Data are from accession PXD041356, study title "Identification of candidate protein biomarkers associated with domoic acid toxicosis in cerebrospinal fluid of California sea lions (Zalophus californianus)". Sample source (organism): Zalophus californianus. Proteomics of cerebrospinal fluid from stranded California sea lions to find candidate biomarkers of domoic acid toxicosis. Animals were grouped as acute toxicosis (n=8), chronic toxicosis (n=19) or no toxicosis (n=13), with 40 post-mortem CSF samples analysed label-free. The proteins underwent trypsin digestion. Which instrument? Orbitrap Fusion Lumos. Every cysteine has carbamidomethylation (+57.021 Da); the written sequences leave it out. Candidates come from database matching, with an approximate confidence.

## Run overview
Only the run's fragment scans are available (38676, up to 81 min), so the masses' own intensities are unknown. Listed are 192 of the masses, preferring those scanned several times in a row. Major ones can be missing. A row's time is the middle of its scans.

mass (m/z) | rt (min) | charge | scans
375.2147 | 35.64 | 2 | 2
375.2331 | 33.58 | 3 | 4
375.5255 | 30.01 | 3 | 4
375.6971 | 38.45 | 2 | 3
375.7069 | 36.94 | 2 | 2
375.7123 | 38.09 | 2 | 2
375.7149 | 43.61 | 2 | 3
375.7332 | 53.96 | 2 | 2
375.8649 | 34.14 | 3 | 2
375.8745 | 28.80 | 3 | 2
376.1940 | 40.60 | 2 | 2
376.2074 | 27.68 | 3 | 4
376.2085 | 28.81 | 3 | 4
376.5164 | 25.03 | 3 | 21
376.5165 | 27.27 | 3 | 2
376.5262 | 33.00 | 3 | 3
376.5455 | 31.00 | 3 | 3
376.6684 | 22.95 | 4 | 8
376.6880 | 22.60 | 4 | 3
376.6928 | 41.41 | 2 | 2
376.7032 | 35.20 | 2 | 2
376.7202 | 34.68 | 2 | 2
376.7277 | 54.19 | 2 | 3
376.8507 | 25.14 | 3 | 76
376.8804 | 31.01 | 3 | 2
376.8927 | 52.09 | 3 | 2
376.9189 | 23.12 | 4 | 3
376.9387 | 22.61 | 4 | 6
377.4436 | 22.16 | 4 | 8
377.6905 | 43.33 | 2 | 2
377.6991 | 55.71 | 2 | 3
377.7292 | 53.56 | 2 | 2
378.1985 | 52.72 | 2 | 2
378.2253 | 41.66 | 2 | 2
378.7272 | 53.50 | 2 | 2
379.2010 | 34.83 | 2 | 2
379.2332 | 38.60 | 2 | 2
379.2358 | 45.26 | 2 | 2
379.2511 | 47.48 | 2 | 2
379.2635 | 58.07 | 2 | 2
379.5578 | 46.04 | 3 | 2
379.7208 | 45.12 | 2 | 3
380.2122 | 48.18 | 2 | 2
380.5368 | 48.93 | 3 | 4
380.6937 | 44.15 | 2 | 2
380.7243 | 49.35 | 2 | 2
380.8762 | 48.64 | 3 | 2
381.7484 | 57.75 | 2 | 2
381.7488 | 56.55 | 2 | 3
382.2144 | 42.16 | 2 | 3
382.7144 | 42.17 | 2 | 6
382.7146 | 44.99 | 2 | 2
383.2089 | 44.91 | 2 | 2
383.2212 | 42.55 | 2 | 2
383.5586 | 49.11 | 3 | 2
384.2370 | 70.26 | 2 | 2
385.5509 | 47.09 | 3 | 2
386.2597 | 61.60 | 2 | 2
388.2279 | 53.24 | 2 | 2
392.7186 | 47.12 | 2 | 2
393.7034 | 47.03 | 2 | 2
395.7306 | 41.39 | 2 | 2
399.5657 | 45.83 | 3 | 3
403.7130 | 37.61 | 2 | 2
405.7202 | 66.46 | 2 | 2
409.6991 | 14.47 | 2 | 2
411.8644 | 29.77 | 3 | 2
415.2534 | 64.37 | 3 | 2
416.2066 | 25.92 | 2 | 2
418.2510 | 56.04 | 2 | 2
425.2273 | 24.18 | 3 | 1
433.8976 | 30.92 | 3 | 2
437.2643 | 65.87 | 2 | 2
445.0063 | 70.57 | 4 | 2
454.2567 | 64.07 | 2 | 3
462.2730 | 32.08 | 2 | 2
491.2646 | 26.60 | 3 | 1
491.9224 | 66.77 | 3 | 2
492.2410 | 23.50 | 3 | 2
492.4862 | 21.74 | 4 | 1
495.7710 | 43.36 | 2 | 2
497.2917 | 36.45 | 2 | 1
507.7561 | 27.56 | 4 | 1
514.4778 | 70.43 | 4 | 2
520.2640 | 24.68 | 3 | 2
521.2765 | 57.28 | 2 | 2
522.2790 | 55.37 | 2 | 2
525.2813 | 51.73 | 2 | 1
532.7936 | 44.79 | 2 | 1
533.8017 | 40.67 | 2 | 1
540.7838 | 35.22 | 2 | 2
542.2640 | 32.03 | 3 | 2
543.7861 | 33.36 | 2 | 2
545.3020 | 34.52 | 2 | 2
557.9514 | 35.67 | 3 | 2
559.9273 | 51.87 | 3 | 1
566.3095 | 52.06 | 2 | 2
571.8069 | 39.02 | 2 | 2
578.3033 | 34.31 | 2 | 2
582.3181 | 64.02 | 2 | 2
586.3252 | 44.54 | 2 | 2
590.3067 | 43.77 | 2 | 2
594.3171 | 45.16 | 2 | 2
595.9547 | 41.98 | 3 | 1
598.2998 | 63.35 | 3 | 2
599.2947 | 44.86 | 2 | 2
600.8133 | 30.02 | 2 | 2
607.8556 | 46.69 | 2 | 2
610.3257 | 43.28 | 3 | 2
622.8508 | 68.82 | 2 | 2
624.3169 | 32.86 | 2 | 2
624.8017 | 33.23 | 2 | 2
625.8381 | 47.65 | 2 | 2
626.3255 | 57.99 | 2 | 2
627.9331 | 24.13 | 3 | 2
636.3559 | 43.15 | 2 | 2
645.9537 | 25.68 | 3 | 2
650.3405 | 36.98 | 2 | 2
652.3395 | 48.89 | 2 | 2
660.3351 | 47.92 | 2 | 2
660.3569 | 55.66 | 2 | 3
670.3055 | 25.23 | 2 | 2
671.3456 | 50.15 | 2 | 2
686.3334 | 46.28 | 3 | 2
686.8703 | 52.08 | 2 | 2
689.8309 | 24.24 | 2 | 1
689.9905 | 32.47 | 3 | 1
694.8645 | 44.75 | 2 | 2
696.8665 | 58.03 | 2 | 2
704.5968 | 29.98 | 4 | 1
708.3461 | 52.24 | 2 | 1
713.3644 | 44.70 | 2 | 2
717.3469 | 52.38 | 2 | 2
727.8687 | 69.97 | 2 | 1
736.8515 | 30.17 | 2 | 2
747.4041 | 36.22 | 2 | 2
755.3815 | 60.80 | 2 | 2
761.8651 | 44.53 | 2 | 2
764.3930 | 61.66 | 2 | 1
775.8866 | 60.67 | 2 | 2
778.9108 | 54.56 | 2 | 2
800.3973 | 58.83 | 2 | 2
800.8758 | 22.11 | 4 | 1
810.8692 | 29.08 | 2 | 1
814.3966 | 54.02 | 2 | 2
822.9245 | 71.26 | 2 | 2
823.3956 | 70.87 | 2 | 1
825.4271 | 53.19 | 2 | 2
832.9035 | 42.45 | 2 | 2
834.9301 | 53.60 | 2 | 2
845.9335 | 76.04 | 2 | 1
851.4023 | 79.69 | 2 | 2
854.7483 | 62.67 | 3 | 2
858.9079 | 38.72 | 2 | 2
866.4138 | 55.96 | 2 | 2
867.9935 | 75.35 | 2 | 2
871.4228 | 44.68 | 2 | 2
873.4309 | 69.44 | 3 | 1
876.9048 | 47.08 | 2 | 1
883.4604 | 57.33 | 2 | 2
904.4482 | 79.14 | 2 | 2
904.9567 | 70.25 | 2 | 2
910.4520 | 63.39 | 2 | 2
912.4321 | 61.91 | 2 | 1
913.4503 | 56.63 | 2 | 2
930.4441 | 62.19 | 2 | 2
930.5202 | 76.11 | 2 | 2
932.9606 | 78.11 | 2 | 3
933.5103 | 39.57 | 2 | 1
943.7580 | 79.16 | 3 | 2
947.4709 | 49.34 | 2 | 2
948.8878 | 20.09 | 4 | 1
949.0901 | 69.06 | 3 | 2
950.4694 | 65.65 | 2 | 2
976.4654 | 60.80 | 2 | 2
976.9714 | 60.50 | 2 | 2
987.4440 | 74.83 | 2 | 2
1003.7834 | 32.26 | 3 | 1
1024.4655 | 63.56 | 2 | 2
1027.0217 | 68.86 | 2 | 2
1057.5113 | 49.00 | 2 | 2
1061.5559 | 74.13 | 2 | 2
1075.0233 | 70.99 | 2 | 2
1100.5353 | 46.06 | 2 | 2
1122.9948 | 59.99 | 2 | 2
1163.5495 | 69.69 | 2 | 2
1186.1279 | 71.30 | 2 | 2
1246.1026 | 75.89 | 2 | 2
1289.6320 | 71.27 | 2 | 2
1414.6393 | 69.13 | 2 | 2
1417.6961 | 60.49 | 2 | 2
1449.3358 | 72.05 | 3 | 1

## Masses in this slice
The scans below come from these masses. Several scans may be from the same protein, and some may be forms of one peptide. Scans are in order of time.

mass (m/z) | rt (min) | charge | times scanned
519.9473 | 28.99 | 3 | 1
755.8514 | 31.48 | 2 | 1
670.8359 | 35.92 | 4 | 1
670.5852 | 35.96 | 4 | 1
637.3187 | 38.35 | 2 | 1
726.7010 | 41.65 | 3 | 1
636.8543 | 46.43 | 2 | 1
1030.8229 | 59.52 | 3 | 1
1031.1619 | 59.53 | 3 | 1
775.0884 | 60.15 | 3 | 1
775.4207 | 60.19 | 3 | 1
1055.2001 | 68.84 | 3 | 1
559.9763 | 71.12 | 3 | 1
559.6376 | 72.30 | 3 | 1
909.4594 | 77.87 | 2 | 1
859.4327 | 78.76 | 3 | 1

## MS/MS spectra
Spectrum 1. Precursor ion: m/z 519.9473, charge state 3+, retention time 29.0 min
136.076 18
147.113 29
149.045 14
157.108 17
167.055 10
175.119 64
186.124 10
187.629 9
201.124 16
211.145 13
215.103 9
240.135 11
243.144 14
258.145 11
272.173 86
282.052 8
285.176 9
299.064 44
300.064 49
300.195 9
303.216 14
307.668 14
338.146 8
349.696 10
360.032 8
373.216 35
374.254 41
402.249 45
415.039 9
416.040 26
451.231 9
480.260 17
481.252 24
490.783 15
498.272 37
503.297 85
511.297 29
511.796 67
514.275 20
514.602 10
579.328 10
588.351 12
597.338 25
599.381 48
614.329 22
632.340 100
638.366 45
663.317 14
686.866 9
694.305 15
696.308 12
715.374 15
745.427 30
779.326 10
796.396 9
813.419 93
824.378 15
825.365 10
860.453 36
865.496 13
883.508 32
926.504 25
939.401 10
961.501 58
Fragment matches:
mz,ion
175.119,y1
303.216,y2
374.254,y3
187.629,y3^2
503.297,y4
632.340,y5
745.427,y6
373.216,y6^2
860.453,y7
961.501,y8
481.252,y8^2
686.866,y12^2
715.374,y13^2
186.124,b2
498.272,b5
597.338,b6
349.696,b7^2
813.419,b8
926.504,b9
157.108,y1-18
243.144,y4-18^2
614.329,y5-18
307.668,y5-18^2
480.260,b5-18
579.328,b6-18
796.396,b8-17
514.275,parent-17^3
201.124,int TV
Sequence: KGPNTVTDLEEAKR
Assignment confidence: very strong, 99%
Protein: AP-2 complex subunit alpha (AP2A2, A0A6P9EYV9)

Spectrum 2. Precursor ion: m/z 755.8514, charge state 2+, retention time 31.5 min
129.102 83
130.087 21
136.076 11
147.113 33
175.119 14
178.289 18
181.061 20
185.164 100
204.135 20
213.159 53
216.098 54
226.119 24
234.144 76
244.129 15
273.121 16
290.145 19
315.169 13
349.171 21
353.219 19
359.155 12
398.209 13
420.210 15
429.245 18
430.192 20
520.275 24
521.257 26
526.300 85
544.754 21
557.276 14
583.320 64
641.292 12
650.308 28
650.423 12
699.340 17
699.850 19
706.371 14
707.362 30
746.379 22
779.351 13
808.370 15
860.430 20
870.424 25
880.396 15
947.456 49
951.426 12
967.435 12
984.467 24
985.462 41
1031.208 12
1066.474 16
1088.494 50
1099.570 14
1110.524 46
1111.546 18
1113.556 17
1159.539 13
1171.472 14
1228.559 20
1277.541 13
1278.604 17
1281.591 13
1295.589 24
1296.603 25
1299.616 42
Fragment matches:
mz,ion
147.113,y1
204.135,y2
429.245,y4
526.300,y5
583.320,y6
746.379,y7
860.430,y8
947.456,y9
1110.524,y10
1295.589,y12
216.098,b2
273.121,b3
129.102,y1-18
130.087,y1-17
315.169,y3-17
136.076,immonium Y
1296.603,y12 M+1
Sequence: SQGQYSNYGPPQGK
Assignment confidence: very strong, 99%
Protein: Interleukin enhancer-binding factor 3 isoform X1 (ILF3, A0A6J2C6H9)

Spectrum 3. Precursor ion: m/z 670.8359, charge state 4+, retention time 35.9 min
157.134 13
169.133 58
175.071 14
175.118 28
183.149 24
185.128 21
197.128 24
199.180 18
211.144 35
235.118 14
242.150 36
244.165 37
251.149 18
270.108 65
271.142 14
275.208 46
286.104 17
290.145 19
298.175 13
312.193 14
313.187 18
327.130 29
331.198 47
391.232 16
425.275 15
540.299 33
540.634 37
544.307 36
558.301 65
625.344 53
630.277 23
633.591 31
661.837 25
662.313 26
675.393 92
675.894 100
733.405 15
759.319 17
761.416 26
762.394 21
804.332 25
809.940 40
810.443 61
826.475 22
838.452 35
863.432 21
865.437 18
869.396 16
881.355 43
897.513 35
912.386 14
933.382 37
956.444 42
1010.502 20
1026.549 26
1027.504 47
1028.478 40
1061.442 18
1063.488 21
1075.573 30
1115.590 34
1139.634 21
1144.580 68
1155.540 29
Fragment matches:
mz,ion
275.208,y2
544.307,y5
826.475,y8
897.513,y9
1026.549,y10
1139.634,y11
675.393,y13^2
761.416,y15^2
809.940,y16^2
540.299,y16^3
838.452,y17^2
175.071,b2
804.332,b8
933.382,b9
1061.442,b11
1144.580,y23-17^2
286.104,b3-18
270.108,int PGD
327.130,int GPGD
540.634,y16^3 M+1
675.894,y13^2 M+1
810.443,y16^2 M+1
Sequence: SSEAKDGEEAGPGDPLLEAGPKPGDKK as its M+1 isotope
Assignment confidence: very strong, 99%
Protein: Hsp90 co-chaperone Cdc37 (CDC37, A0A6J2CL68)

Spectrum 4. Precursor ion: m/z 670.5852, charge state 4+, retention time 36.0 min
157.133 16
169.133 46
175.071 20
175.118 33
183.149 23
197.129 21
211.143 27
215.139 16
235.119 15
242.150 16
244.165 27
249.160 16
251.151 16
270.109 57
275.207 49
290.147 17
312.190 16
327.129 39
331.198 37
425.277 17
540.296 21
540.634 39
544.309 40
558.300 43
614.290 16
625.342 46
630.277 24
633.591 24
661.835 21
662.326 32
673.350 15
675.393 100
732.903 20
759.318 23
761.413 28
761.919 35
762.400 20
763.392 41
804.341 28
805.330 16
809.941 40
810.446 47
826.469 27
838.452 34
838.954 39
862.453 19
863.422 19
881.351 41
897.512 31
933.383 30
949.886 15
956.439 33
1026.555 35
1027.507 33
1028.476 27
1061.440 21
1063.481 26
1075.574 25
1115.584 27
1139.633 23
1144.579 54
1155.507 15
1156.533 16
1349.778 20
Fragment matches:
mz,ion
275.207,y2
544.309,y5
826.469,y8
897.512,y9
1026.555,y10
1139.633,y11
1349.778,y13
675.393,y13^2
732.903,y14^2
761.413,y15^2
809.941,y16^2
540.296,y16^3
838.452,y17^2
175.071,b2
804.341,b8
933.383,b9
1061.440,b11
1144.579,y23-17^2
270.109,int PGD
327.129,int GPGD
540.634,y16^3 M+1
761.919,y15^2 M+1
810.446,y16^2 M+1
838.954,y17^2 M+1
Sequence: SSEAKDGEEAGPGDPLLEAGPKPGDKK
Assignment confidence: very strong, 99%
Protein: Hsp90 co-chaperone Cdc37 (CDC37, A0A6J2CL68)

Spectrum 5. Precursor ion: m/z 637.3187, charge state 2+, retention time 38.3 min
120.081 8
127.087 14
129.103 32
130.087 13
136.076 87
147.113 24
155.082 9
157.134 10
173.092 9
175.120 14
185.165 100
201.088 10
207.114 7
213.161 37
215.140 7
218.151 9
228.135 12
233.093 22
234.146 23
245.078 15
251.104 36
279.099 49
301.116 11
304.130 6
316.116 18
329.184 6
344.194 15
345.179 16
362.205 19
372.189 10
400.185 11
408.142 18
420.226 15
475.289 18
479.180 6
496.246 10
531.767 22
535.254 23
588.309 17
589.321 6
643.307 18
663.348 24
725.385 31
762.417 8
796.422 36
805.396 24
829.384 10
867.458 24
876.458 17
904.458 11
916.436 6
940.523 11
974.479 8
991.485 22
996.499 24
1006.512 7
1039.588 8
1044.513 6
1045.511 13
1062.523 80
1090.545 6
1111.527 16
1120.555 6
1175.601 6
Fragment matches:
mz,ion
147.113,y1
218.151,y2
589.321,y5
805.396,y7
904.458,y8
155.082,b2
129.103,y1-18
130.087,y1-17
329.184,y3-18
127.087,a2
Sequence: GPNTVTDLEEAK
Assignment confidence: strong, 90%
Protein: AP-2 complex subunit alpha (AP2A2, A0A6P9EYV9)
Probable second peptide in the scan: YDEAASYIQSK, charge 2, m/z 637.80; its peaks: y2 234.146, b2 279.099, y3 362.205, b3 408.142, y4 475.289, b4 479.180, y6 725.385, y7 796.422, y8 867.458, y9 996.499, y10 1111.527

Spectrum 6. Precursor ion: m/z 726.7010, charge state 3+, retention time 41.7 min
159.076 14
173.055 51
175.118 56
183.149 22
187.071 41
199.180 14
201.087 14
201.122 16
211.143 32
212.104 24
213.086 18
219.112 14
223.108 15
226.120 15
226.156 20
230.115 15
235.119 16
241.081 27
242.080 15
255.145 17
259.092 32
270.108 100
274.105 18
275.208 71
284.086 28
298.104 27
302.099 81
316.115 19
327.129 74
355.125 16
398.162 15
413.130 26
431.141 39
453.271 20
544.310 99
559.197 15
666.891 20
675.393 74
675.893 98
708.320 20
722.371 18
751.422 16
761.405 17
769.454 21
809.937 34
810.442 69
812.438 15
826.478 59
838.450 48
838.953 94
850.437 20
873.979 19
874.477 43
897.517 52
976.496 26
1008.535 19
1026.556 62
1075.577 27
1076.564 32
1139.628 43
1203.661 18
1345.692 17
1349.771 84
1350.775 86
Fragment matches:
mz,ion
275.208,y2
544.310,y5
769.454,y7
826.478,y8
897.517,y9
1026.556,y10
1139.628,y11
1349.771,y13
675.393,y13^2
761.405,y15^2
809.937,y16^2
838.450,y17^2
873.979,y18^2
173.055,b2
302.099,b3
431.141,b4
559.197,b6
1008.535,y10-18
284.086,b3-18
413.130,b4-18
274.105,a3
159.076,int GE-28
183.149,int PL-28
187.071,int GE
201.087,int EA
211.143,int PL
212.104,int GPG
213.086,int DP
226.120,int AGP
226.156,int PK
241.081,int EE-18
259.092,int EE
270.108,int PGD
298.104,int GEE-18
316.115,int GEE
327.129,int GPGD
453.271,int PLLE
675.893,y13^2 M+1
810.442,y16^2 M+1
838.953,y17^2 M+1
874.477,y18^2 M+1
1350.775,y13 M+1
Sequence: DGEEAGPGDPLLEAGPKPGDKK as its M+1 isotope
Assignment confidence: very strong, 99%
Protein: Hsp90 co-chaperone Cdc37 (CDC37, A0A6J2CL68)

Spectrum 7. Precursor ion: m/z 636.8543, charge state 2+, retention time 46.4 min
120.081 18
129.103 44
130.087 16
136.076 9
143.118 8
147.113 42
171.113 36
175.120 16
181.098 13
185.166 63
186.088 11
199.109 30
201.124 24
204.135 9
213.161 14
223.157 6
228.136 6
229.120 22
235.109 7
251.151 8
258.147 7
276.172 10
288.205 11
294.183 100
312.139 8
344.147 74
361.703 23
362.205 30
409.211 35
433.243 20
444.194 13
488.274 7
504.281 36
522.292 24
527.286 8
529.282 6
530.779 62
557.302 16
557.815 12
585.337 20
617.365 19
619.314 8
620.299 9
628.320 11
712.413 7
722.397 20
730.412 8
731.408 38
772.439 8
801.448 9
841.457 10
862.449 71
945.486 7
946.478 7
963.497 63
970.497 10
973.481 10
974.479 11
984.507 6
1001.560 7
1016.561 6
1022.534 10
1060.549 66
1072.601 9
Fragment matches:
mz,ion
147.113,y1
362.205,y3
433.243,y4
504.281,y5
617.365,y6
731.408,y7
862.449,y8
963.497,y9
1060.549,y10
530.779,y10^2
213.161,b2
129.103,y1-18
130.087,y1-17
258.147,y2-17
945.486,y9-18
946.478,y9-17
185.166,a2
171.113,int PT-28
181.098,int PT-18
199.109,int PT
228.136,int NL
444.194,int PTMN
628.320,int PTMNLA
Sequence: LVPTMNLAASQK
Assignment confidence: very strong, 99%
Protein: NADH-ubiquinone oxidoreductase chain 5 (NADH5, Q08HK4)

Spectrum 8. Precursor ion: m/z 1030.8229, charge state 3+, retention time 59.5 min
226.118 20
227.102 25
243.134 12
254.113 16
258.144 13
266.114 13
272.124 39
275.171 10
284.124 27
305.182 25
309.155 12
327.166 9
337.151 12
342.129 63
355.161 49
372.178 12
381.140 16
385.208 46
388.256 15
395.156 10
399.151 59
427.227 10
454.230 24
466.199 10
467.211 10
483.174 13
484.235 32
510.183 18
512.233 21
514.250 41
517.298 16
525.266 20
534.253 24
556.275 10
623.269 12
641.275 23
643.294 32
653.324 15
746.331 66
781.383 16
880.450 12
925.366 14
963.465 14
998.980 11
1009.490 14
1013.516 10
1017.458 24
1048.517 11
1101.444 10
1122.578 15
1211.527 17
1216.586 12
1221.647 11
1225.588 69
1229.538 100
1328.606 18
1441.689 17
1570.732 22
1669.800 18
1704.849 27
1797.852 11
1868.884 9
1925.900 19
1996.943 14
Fragment matches:
mz,ion
305.182,y3
534.253,y5
746.331,y7
1017.458,y9
1229.538,y11
1328.606,y12
1441.689,y13
1570.732,y14
1669.800,y15
1797.852,y16
1868.884,y17
1925.900,y18
963.465,y18^2
1996.943,y19
998.980,y19^2
1048.517,y20^2
1225.588,y24^2
284.124,b3
399.151,b4
512.233,b5
641.275,b6
1211.527,y11-18
1216.586,y24-18^2
266.114,b3-18
381.140,b4-18
623.269,b6-18
226.118,int PGA
227.102,int PE
243.134,int LE
342.129,int PED
355.161,int EPGA
454.230,int PGAEV
525.266,int PGAEVA
Sequence: GPEDLEPGAEVAGAQVELVPDRDPDNDGTK
Assignment confidence: very strong, 99%
Protein: V-set and transmembrane domain-containing protein 2A (VSTM2A, A0A6J2BDZ5)

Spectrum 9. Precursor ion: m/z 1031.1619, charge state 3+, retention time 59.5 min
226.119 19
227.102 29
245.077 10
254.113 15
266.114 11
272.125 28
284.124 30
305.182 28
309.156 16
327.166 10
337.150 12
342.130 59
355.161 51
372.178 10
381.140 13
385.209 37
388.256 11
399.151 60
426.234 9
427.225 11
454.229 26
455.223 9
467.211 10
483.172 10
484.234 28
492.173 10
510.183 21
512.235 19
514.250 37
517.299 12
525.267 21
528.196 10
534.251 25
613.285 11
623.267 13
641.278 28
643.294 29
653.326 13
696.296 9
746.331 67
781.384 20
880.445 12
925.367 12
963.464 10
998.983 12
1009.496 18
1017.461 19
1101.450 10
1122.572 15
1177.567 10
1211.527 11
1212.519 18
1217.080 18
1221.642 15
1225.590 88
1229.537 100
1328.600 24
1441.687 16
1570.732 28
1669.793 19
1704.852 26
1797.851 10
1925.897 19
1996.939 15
Fragment matches:
mz,ion
305.182,y3
534.251,y5
746.331,y7
1017.461,y9
1229.537,y11
1328.600,y12
1441.687,y13
1570.732,y14
1669.793,y15
1797.851,y16
963.464,y18^2
1996.939,y19
998.983,y19^2
1225.590,y24^2
284.124,b3
399.151,b4
512.235,b5
641.278,b6
1211.527,y11-18
1212.519,y11-17
1217.080,y24-17^2
266.114,b3-18
381.140,b4-18
623.267,b6-18
613.285,a6
226.119,int PGA
227.102,int PE
245.077,int ED
342.130,int PED
355.161,int EPGA
454.229,int PGAEV
525.267,int PGAEVA
696.296,int PDRDPD
Sequence: GPEDLEPGAEVAGAQVELVPDRDPDNDGTK as its M+1 isotope
Assignment confidence: very strong, 99%
Protein: V-set and transmembrane domain-containing protein 2A (VSTM2A, A0A6J2BDZ5)

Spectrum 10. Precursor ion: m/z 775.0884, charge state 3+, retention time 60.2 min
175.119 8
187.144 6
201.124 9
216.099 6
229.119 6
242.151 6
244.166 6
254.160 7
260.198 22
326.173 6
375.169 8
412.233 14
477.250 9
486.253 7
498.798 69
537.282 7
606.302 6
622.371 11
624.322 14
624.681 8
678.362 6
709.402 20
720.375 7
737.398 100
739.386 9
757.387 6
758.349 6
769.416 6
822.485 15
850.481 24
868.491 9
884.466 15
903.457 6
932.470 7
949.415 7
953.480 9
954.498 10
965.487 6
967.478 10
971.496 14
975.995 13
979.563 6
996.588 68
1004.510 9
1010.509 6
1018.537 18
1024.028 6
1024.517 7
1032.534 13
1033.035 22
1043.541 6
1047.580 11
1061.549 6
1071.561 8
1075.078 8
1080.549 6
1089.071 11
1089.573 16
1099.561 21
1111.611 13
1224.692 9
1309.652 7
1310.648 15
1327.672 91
Fragment matches:
mz,ion
260.198,y2
187.144,y3^2
996.588,y9
498.798,y9^2
1111.611,y10
1224.692,y11
254.160,b2
412.233,b4
622.371,b6
737.398,b7
884.466,b8
971.496,b9
486.253,b9^2
1099.561,b10
1327.672,b12
932.470,b17^2
975.995,b18^2
1032.534,b19^2
1089.071,b20^2
979.563,y9-17
1075.078,y20-18^2
720.375,b7-17
953.480,b9-18
477.250,b9-18^2
1309.652,b12-18
1310.648,b12-17
967.478,b18-17^2
1024.028,b19-17^2
709.402,a7
1071.561,a10
769.416,parent-17^3
201.124,int SI
216.099,int SQ
229.119,int ID
242.151,int QI
326.173,int PID
537.282,int PGRPE
1033.035,b19^2 M+1
1089.573,b20^2 M+1
Sequence: RPSAPIDFSQIDPGRPESILK
Assignment confidence: very strong, 99%
Protein: LRP chaperone MESD (MESD, A0A6J2B727)

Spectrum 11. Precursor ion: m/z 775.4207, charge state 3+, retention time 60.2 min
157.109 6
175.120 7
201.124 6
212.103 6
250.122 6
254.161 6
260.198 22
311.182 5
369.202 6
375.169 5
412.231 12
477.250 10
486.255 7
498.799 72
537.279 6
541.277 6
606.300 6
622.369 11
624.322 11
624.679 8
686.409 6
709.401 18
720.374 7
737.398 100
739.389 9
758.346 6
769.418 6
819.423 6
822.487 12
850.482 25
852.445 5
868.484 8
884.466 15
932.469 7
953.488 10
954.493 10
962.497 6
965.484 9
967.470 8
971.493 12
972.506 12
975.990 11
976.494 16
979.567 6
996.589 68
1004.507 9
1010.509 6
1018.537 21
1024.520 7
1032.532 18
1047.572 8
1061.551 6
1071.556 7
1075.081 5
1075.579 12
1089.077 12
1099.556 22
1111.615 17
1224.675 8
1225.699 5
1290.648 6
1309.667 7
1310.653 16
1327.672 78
Fragment matches:
mz,ion
260.198,y2
686.409,y6
996.589,y9
498.799,y9^2
1111.615,y10
254.161,b2
412.231,b4
622.369,b6
737.398,b7
369.202,b7^2
884.466,b8
971.493,b9
486.255,b9^2
1099.556,b10
1327.672,b12
819.423,b15^2
932.469,b17^2
975.990,b18^2
1032.532,b19^2
1089.077,b20^2
979.567,y9-17
1075.081,y20-18^2
720.374,b7-17
953.488,b9-18
477.250,b9-18^2
541.277,b10-18^2
1309.667,b12-18
1310.653,b12-17
967.470,b18-17^2
709.401,a7
1071.556,a10
769.418,parent-17^3
201.124,int SI
311.182,int PGR
537.279,int PGRPE
954.493,b9-18 M+1
976.494,b18^2 M+1
1075.579,y20-18^2 M+1
Sequence: RPSAPIDFSQIDPGRPESILK as its M+1 isotope
Assignment confidence: very strong, 99%
Protein: LRP chaperone MESD (MESD, A0A6J2B727)

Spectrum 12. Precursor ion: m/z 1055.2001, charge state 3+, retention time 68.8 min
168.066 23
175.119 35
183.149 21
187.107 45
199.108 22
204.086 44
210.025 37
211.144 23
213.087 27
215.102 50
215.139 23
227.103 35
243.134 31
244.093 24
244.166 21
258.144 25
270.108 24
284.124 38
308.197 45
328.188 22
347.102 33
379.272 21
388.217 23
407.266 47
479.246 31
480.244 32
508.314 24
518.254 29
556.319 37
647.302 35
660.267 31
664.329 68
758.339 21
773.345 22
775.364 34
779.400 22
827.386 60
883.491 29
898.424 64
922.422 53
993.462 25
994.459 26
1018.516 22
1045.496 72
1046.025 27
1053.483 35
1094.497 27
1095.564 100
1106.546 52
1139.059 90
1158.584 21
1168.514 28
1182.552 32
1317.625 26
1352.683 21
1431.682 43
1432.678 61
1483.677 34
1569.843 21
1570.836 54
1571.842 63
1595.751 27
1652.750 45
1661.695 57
Fragment matches:
mz,ion
175.119,y1
556.319,y5
883.491,y8
1095.564,y10
1139.059,y21^2
347.102,b3
660.267,b6
773.345,b7
1595.751,y14-18
Sequence: CGEEALIIPPDAVALDCKDPDEVVPVGQR as its M+1 isotope
Assignment confidence: moderate, 80%
Could also be: anything else - very weak, 20%

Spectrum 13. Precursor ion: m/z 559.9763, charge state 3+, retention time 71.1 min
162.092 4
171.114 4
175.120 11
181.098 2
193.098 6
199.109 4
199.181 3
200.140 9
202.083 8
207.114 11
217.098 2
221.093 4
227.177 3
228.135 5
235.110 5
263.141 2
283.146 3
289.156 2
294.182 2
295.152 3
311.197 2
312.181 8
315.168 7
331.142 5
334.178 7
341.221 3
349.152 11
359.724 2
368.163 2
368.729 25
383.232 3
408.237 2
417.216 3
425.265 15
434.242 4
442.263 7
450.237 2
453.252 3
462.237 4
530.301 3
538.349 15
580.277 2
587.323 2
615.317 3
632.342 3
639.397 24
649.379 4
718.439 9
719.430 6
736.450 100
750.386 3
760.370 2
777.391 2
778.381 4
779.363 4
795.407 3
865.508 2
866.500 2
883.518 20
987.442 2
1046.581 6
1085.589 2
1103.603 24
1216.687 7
Fragment matches:
mz,ion
175.120,y1
312.181,y2
425.265,y3
538.349,y4
639.397,y5
736.450,y6
368.729,y6^2
883.518,y7
442.263,y7^2
1046.581,y8
1103.603,y9
1216.687,y10
235.110,b2
349.152,b3
462.237,b4
632.342,b6
795.407,b7
295.152,y2-17
408.237,y3-17
311.197,y5-18^2
718.439,y6-18
719.430,y6-17
359.724,y6-18^2
865.508,y7-18
866.500,y7-17
1085.589,y9-18
217.098,b2-18
331.142,b3-18
615.317,b6-17
777.391,b7-18
778.381,b7-17
207.114,a2
434.242,a4
171.114,int LG
181.098,int PT-18
193.098,int GY-28
199.109,int PT
199.181,int LL-28
200.140,int NL-28
202.083,int SN
221.093,int GY
227.177,int LL
228.135,int NL
315.168,int SNL
334.178,int LGY
341.221,int NLL
368.163,int GYF
Sequence: FSNLLGYFPTIIHR
Assignment confidence: very strong, 99%
Protein: NADH-ubiquinone oxidoreductase chain 5 (NADH5, Q08HK4)

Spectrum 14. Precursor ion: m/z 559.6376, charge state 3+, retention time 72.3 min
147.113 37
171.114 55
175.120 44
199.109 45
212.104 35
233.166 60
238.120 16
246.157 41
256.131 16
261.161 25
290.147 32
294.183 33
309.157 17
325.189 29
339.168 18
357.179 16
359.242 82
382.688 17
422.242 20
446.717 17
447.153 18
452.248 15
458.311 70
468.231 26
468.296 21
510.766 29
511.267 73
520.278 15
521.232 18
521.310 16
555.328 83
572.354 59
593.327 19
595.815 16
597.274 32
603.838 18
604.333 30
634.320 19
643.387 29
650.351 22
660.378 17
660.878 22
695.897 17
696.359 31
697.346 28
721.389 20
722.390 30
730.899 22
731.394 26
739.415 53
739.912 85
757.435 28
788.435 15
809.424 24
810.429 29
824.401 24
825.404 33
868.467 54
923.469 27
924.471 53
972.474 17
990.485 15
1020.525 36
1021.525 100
Fragment matches:
mz,ion
147.113,y1
294.183,y2
604.333,y11^2
660.878,y12^2
739.912,y14^2
788.435,y15^2
199.109,b2
357.179,b4
290.147,y5-17^2
595.815,y11-17^2
730.899,y14-18^2
731.394,y14-17^2
339.168,b4-18
452.248,b5-18
809.424,b8-17
171.114,a2
238.120,int PSA-18
256.131,int PSA
Sequence: TPSALRAELAAQSSFK
Assignment confidence: strong, 90%
Protein: Protein sidekick-1 isoform X1 (SDK1, A0A6J2ESX1)

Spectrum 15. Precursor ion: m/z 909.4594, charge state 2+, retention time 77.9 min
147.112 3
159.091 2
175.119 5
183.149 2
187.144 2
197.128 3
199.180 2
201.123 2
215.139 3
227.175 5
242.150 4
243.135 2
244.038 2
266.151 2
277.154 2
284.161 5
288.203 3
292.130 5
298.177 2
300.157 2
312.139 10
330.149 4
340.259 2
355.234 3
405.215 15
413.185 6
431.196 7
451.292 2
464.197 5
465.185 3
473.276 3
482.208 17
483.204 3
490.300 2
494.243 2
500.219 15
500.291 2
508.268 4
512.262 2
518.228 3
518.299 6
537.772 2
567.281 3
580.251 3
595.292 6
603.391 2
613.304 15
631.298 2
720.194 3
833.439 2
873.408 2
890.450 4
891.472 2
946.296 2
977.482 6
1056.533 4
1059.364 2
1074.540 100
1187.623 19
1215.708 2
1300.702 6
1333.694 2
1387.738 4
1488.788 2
Fragment matches: -
Sequence: not identified

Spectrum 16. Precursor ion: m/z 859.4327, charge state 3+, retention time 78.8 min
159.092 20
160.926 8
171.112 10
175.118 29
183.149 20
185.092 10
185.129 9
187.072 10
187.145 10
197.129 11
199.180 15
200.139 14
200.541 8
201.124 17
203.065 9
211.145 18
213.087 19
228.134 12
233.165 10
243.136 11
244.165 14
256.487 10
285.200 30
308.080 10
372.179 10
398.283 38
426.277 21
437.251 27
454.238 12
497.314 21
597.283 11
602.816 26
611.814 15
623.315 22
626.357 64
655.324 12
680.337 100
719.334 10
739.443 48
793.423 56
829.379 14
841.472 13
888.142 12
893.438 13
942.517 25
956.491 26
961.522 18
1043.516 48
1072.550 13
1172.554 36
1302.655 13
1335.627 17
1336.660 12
Fragment matches: -
Sequence: none found

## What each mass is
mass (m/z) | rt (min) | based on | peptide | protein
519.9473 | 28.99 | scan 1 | KGPNTVTDLEEAKR | AP2A2
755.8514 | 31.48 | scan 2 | SQGQYSNYGPPQGK | ILF3
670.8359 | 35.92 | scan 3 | SSEAKDGEEAGPGDPLLEAGPKPGDKK as its M+1 isotope | CDC37
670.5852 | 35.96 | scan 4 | SSEAKDGEEAGPGDPLLEAGPKPGDKK | CDC37
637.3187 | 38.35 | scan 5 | GPNTVTDLEEAK | AP2A2
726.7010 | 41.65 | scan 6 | DGEEAGPGDPLLEAGPKPGDKK as its M+1 isotope | CDC37
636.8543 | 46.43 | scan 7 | LVPTMNLAASQK | NADH5
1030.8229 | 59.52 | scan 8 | GPEDLEPGAEVAGAQVELVPDRDPDNDGTK | VSTM2A
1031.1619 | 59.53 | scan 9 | GPEDLEPGAEVAGAQVELVPDRDPDNDGTK as its M+1 isotope | VSTM2A
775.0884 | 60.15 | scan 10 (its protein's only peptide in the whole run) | RPSAPIDFSQIDPGRPESILK | MESD (rests on one peptide)
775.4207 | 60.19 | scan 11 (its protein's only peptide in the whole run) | RPSAPIDFSQIDPGRPESILK as its M+1 isotope | MESD (rests on one peptide)
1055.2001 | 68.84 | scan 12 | CGEEALIIPPDAVALDCKDPDEVVPVGQR as its M+1 isotope (uncertain) | -
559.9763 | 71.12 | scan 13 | FSNLLGYFPTIIHR | NADH5
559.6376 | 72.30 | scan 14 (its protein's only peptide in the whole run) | TPSALRAELAAQSSFK | SDK1 (rests on one peptide)
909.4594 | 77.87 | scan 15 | unlabelled | -
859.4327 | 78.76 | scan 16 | unlabelled | -

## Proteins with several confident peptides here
- Scans 1 and 5: 2 peptides of AP-2 complex subunit alpha (AP2A2, A0A6P9EYV9). These scans cover residues 620-633 of its 936 residues.
- Scans 3, 4 and 6: 2 peptides of Hsp90 co-chaperone Cdc37 (CDC37, A0A6J2CL68). These scans cover residues 350-376 of its 380 residues.
- Scans 7 and 13: 2 peptides of NADH-ubiquinone oxidoreductase chain 5 (NADH5, Q08HK4). These scans cover residues 522-547 of its 608 residues.